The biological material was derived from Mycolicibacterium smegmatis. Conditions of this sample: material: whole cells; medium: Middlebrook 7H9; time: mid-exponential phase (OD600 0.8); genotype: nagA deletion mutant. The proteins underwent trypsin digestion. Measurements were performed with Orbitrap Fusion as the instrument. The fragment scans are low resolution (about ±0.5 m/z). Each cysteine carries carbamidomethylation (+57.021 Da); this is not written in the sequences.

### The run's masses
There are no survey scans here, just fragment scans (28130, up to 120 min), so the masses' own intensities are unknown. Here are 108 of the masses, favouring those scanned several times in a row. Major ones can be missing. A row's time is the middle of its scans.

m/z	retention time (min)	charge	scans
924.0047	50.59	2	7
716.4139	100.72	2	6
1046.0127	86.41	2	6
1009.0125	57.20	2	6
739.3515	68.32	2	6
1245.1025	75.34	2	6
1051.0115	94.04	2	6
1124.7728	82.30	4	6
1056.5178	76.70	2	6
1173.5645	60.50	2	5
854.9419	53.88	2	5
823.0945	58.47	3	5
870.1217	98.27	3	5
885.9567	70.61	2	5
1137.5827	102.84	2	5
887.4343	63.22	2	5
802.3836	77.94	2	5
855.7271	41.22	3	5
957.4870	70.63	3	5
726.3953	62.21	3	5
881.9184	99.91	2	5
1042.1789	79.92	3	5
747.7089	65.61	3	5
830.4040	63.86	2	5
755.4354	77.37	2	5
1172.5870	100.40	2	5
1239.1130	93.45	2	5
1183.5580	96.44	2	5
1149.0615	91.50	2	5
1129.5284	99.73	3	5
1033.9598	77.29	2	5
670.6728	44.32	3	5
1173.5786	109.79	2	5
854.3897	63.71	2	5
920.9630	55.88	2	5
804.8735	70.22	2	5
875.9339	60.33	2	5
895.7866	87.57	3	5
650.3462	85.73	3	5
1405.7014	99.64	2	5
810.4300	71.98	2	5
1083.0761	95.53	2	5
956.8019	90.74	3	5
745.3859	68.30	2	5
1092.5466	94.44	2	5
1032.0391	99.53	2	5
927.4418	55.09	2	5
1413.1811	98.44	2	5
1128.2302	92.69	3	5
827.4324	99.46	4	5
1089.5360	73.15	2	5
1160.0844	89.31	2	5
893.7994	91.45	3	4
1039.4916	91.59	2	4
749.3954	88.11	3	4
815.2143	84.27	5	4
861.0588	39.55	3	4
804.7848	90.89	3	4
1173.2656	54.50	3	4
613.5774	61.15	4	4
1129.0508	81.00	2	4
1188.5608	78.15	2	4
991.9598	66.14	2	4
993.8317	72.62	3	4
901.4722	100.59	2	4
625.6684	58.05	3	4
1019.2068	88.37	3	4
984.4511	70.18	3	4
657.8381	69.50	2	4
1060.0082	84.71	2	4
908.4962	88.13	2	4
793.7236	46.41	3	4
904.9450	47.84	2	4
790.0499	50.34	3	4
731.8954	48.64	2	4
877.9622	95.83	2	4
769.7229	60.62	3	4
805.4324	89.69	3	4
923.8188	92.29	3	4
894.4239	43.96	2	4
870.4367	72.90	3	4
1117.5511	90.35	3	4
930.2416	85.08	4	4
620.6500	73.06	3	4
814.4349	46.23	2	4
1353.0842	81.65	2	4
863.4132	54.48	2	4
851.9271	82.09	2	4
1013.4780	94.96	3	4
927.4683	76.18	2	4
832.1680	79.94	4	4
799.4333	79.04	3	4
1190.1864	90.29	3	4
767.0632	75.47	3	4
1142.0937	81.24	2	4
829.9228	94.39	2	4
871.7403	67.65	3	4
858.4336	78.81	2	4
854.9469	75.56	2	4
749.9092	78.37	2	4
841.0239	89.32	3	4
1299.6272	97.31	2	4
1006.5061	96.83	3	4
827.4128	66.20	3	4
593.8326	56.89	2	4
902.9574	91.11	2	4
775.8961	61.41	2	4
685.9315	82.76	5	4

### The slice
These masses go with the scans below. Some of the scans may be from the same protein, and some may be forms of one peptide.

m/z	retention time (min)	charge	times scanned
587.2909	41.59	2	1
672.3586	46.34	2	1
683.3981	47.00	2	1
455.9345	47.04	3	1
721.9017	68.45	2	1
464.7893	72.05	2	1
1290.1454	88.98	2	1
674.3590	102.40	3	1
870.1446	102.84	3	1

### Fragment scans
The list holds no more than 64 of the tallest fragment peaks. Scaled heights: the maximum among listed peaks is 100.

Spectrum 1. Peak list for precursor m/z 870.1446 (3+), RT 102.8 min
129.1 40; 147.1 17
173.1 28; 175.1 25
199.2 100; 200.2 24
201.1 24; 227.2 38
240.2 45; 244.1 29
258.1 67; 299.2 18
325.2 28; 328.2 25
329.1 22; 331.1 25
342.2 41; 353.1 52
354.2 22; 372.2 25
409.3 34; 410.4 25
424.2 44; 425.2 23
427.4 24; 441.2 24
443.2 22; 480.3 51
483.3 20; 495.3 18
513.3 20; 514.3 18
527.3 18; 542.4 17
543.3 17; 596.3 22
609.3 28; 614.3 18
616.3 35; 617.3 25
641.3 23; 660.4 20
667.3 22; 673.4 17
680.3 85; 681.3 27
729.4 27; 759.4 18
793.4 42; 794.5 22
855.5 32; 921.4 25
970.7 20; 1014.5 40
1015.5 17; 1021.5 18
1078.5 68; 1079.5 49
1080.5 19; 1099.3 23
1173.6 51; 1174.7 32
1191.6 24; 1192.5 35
Peaks accounted for:
175.1 → y1
199.2 → a2
227.2 → b2
342.2 → b3
443.2 → y4-NH3
513.3 → a6
660.4 → y6
759.4 → y7
921.4 → y17++
970.7 → y18++
1173.6 → y11
1174.7 → y11 isotope
1191.6 → y23++
Potential peptides:
1. LLDAGAQVVVIDLKGEEVVAELGDR: 90%

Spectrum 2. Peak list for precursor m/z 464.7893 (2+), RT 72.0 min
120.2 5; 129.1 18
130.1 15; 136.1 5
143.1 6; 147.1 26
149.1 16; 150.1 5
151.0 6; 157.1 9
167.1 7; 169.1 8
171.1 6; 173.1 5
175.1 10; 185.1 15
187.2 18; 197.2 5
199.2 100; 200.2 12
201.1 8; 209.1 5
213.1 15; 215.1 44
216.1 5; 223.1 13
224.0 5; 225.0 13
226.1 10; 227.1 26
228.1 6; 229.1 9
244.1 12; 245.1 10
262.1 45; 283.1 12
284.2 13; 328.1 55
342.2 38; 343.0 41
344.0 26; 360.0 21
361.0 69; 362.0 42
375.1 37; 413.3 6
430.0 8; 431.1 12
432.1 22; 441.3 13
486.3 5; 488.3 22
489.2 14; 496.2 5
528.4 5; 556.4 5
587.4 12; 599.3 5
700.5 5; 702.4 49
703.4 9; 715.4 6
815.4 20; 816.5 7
Peaks accounted for:
129.1 → y1-H2O
147.1 → y1
199.2 → a2
209.1 → b2-H2O
227.1 → b2
244.1 → y2-H2O
262.1 → y2
342.2 → b3
375.1 → y3
413.3 → a4
441.3 → b4
488.3 → y4
587.4 → y5
702.4 → y6
703.4 → y6 isotope
815.4 → y7
816.5 → y7 isotope
Potential peptides:
1. LLDVLLDK: 99%

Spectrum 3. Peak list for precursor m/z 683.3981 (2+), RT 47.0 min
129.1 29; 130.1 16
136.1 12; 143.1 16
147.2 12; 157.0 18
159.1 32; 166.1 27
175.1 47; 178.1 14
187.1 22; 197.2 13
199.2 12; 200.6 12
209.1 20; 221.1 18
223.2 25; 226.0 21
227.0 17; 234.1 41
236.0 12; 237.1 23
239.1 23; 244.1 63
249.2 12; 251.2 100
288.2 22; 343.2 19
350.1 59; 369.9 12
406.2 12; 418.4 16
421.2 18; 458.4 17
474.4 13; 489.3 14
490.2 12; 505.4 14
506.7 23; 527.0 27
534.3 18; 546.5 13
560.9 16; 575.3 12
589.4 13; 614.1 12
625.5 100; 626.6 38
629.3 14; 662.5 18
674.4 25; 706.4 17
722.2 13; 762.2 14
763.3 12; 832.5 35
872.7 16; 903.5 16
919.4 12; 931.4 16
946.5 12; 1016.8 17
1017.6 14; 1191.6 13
Peaks accounted for:
129.1 → y1-H2O
147.2 → y1
223.2 → a2
244.1 → y2
251.2 → b2
343.2 → y3
350.1 → b3
534.3 → b5
674.4 → precursor-H2O++
832.5 → y8
903.5 → y9
Potential peptides:
1. IHVLAPSGTFVPK: 99%

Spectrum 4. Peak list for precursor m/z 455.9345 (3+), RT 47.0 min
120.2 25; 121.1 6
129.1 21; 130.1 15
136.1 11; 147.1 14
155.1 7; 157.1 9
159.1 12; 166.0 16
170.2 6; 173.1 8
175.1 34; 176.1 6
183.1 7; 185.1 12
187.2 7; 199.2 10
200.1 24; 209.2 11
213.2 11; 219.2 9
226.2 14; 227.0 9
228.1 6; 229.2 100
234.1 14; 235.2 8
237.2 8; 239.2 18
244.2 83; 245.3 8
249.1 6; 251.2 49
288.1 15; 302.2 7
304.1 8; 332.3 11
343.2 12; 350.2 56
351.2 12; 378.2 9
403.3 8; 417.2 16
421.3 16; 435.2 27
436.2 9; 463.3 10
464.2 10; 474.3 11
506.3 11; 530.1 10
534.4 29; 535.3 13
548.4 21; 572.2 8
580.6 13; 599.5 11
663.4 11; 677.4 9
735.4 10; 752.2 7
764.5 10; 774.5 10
Same neutral mass as scan 3, at another charge and at about the same time. Recurring here: that scan's b2, b3, b5, y1, y2 and y3.
Peaks accounted for:
120.2 → immonium F
129.1 → y1-H2O
147.1 → y1
226.2 → y2-H2O
244.2 → y2
251.2 → b2
332.3 → b3-H2O
343.2 → y3
350.2 → b3
351.2 → b3 isotope
417.2 → y8++
463.3 → b4
506.3 → a5
534.4 → b5
535.3 → b5 isotope
735.4 → y7
Potential peptides:
1. IHVLAPSGTFVPK: 99%

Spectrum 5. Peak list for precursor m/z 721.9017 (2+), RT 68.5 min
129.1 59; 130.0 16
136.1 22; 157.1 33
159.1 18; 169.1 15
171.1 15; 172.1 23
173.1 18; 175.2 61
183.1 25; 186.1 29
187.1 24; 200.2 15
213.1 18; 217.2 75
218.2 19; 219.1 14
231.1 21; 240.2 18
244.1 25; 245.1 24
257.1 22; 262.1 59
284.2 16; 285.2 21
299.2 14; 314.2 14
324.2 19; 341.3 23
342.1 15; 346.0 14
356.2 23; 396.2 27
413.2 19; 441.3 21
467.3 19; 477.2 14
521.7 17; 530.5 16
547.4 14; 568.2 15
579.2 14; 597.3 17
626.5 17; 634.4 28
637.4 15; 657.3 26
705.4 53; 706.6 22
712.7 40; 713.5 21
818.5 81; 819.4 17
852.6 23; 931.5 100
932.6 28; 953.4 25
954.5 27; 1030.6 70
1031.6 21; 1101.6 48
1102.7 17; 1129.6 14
Peaks accounted for:
129.1 → a2
157.1 → b2
175.2 → y1
186.1 → a3
244.1 → y2-H2O
262.1 → y2
314.2 → a4
324.2 → b4-H2O
342.1 → b4
396.2 → b5-NH3
413.2 → b5
547.4 → y5
597.3 → a7
634.4 → y6
705.4 → y7
706.6 → y7 isotope
712.7 → precursor-H2O++
818.5 → y8
819.4 → y8 isotope
931.5 → y9
932.6 → y9 isotope
953.4 → b11
1030.6 → y10
1031.6 → y10 isotope
1101.6 → y11
1102.7 → y11 isotope
Potential peptides:
1. GVGQAVILASGLDSR: 99%

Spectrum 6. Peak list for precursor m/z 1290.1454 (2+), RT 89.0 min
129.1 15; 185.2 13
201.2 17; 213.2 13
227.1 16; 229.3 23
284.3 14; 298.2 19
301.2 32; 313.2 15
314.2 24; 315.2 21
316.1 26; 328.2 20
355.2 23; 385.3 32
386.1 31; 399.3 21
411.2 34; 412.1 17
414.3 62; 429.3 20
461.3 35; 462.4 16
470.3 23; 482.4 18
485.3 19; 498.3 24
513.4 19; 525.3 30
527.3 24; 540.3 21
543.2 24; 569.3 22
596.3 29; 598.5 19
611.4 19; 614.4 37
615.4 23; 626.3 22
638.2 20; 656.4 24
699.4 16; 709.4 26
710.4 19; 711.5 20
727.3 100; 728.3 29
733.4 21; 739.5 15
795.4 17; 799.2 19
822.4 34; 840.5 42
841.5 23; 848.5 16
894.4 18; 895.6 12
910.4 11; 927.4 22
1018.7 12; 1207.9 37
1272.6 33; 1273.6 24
Peaks accounted for:
414.3 → b5
527.3 → b6
656.4 → b7
699.4 → a8
709.4 → b8-H2O
727.3 → b8
728.3 → b8 isotope
733.4 → y7
822.4 → b9-H2O
840.5 → b9
841.5 → b9 isotope
848.5 → y8
1272.6 → y12
1273.6 → y12 isotope
Potential peptides:
1. ITGAALEALLPEQPQQADSGDKPTE: 90%

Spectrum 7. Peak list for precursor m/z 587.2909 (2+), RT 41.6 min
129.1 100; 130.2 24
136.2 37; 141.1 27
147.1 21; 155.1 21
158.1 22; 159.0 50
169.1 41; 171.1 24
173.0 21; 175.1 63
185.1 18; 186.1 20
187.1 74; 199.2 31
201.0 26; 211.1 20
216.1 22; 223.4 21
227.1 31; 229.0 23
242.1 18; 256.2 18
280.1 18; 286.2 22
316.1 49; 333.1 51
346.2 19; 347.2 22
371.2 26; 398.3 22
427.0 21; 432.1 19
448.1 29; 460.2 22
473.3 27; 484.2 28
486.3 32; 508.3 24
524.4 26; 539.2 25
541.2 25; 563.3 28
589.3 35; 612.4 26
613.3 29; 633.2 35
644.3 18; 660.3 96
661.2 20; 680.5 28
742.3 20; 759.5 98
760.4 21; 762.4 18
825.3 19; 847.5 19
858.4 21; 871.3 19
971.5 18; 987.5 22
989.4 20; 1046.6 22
Compared with scan 1, the neutral mass is about 1434.84 Da lighter. Shared peaks include scan 1's y1, y6 and y7.
Peaks accounted for:
159.0 → a2
169.1 → b2-H2O
175.1 → y1
187.1 → b2
316.1 → b3
347.2 → y3
460.2 → y4
589.3 → y5
660.3 → y6
661.2 → y6 isotope
759.5 → y7
760.4 → y7 isotope
858.4 → y8
971.5 → a10
987.5 → y9
Potential peptides:
1. GEEVVAELGDR: 99%

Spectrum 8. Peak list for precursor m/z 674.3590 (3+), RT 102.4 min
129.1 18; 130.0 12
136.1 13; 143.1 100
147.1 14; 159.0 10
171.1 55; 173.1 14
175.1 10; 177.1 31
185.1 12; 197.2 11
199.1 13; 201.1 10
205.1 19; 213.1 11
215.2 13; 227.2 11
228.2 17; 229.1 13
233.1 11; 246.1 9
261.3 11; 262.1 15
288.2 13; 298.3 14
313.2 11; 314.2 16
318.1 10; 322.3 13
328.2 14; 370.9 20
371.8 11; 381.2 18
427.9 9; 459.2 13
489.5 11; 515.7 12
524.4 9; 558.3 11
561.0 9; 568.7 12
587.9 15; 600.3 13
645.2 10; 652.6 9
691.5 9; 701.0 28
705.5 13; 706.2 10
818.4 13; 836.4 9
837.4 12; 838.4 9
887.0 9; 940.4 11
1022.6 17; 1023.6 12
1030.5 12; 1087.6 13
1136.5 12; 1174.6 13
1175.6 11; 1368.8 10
Peaks accounted for:
129.1 → y1-H2O
143.1 → a2
147.1 → y1
171.1 → b2
228.2 → b3
313.2 → a4
568.7 → y10++
818.4 → y7-H2O
836.4 → y7
1022.6 → y9
1023.6 → y9 isotope
Potential peptides:
1. AVGIEALTMLADGKFDIEK: 90%

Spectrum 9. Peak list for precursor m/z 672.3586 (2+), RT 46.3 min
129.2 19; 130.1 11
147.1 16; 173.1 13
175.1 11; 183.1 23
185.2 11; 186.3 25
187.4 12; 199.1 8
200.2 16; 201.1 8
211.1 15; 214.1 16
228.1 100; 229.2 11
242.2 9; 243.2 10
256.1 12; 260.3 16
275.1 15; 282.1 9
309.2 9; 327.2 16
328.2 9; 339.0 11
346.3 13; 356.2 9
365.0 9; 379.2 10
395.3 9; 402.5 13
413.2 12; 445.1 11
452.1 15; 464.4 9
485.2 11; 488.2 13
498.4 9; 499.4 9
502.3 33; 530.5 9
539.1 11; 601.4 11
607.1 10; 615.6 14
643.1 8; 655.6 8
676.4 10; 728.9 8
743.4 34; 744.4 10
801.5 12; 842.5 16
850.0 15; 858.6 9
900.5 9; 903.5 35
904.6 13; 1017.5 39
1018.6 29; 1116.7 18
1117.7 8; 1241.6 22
Peaks accounted for:
147.1 → y1
200.2 → a2
211.1 → b2-NH3
228.1 → b2
242.2 → y2-H2O
243.2 → y2-NH3
260.3 → y2
309.2 → b3-H2O
327.2 → b3
413.2 → a4
502.3 → y5
601.4 → b5
743.4 → y8
744.4 → y8 isotope
842.5 → b8
903.5 → y9
904.6 → y9 isotope
1017.5 → y10
1018.6 → y10 isotope
1116.7 → y11
1117.7 → y11 isotope
Potential peptides:
1. INVNCAGIGNAIK: 99%

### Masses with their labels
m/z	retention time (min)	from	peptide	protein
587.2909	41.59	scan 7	GEEVVAELGDR	Short-chain dehydrogenase/reductase SDR (I7FRR6)
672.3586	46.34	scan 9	INVNCAGIGNAIK	Short-chain dehydrogenase/reductase SDR (I7FRR6)
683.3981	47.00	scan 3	IHVLAPSGTFVPK	kshB
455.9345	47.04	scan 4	IHVLAPSGTFVPK	kshB
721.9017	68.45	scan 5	GVGQAVILASGLDSR	MSMEG_1479
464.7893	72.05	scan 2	LLDVLLDK	kshB
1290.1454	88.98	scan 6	ITGAALEALLPEQPQQADSGDKPTE	prcA
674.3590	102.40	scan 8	AVGIEALTMLADGKFDIEK	MSMEG_1479
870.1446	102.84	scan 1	LLDAGAQVVVIDLKGEEVVAELGDR	Short-chain dehydrogenase/reductase SDR (I7FRR6)

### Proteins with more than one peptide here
- Scans 1, 7 and 9: 3 peptides of Short-chain dehydrogenase/reductase SDR (MSMEI_5049, I7FRR6). These scans cover residues 25-49 and 78-90 of its 253 residues.
- Scans 2, 3 and 4: 2 peptides of 3-ketosteroid-9-alpha-monooxygenase, ferredoxin reductase component (kshB, A0R525). These scans cover residues 105-117 and 285-292 of its 353 residues.
- Scans 5 and 8: 2 peptides of Putative S-adenosyl-L-methionine-dependent methyltransferase MSMEG_1479/MSMEI_1443 (MSMEG_1479, A0QSH3). These scans cover residues 48-66 and 100-114 of its 303 residues.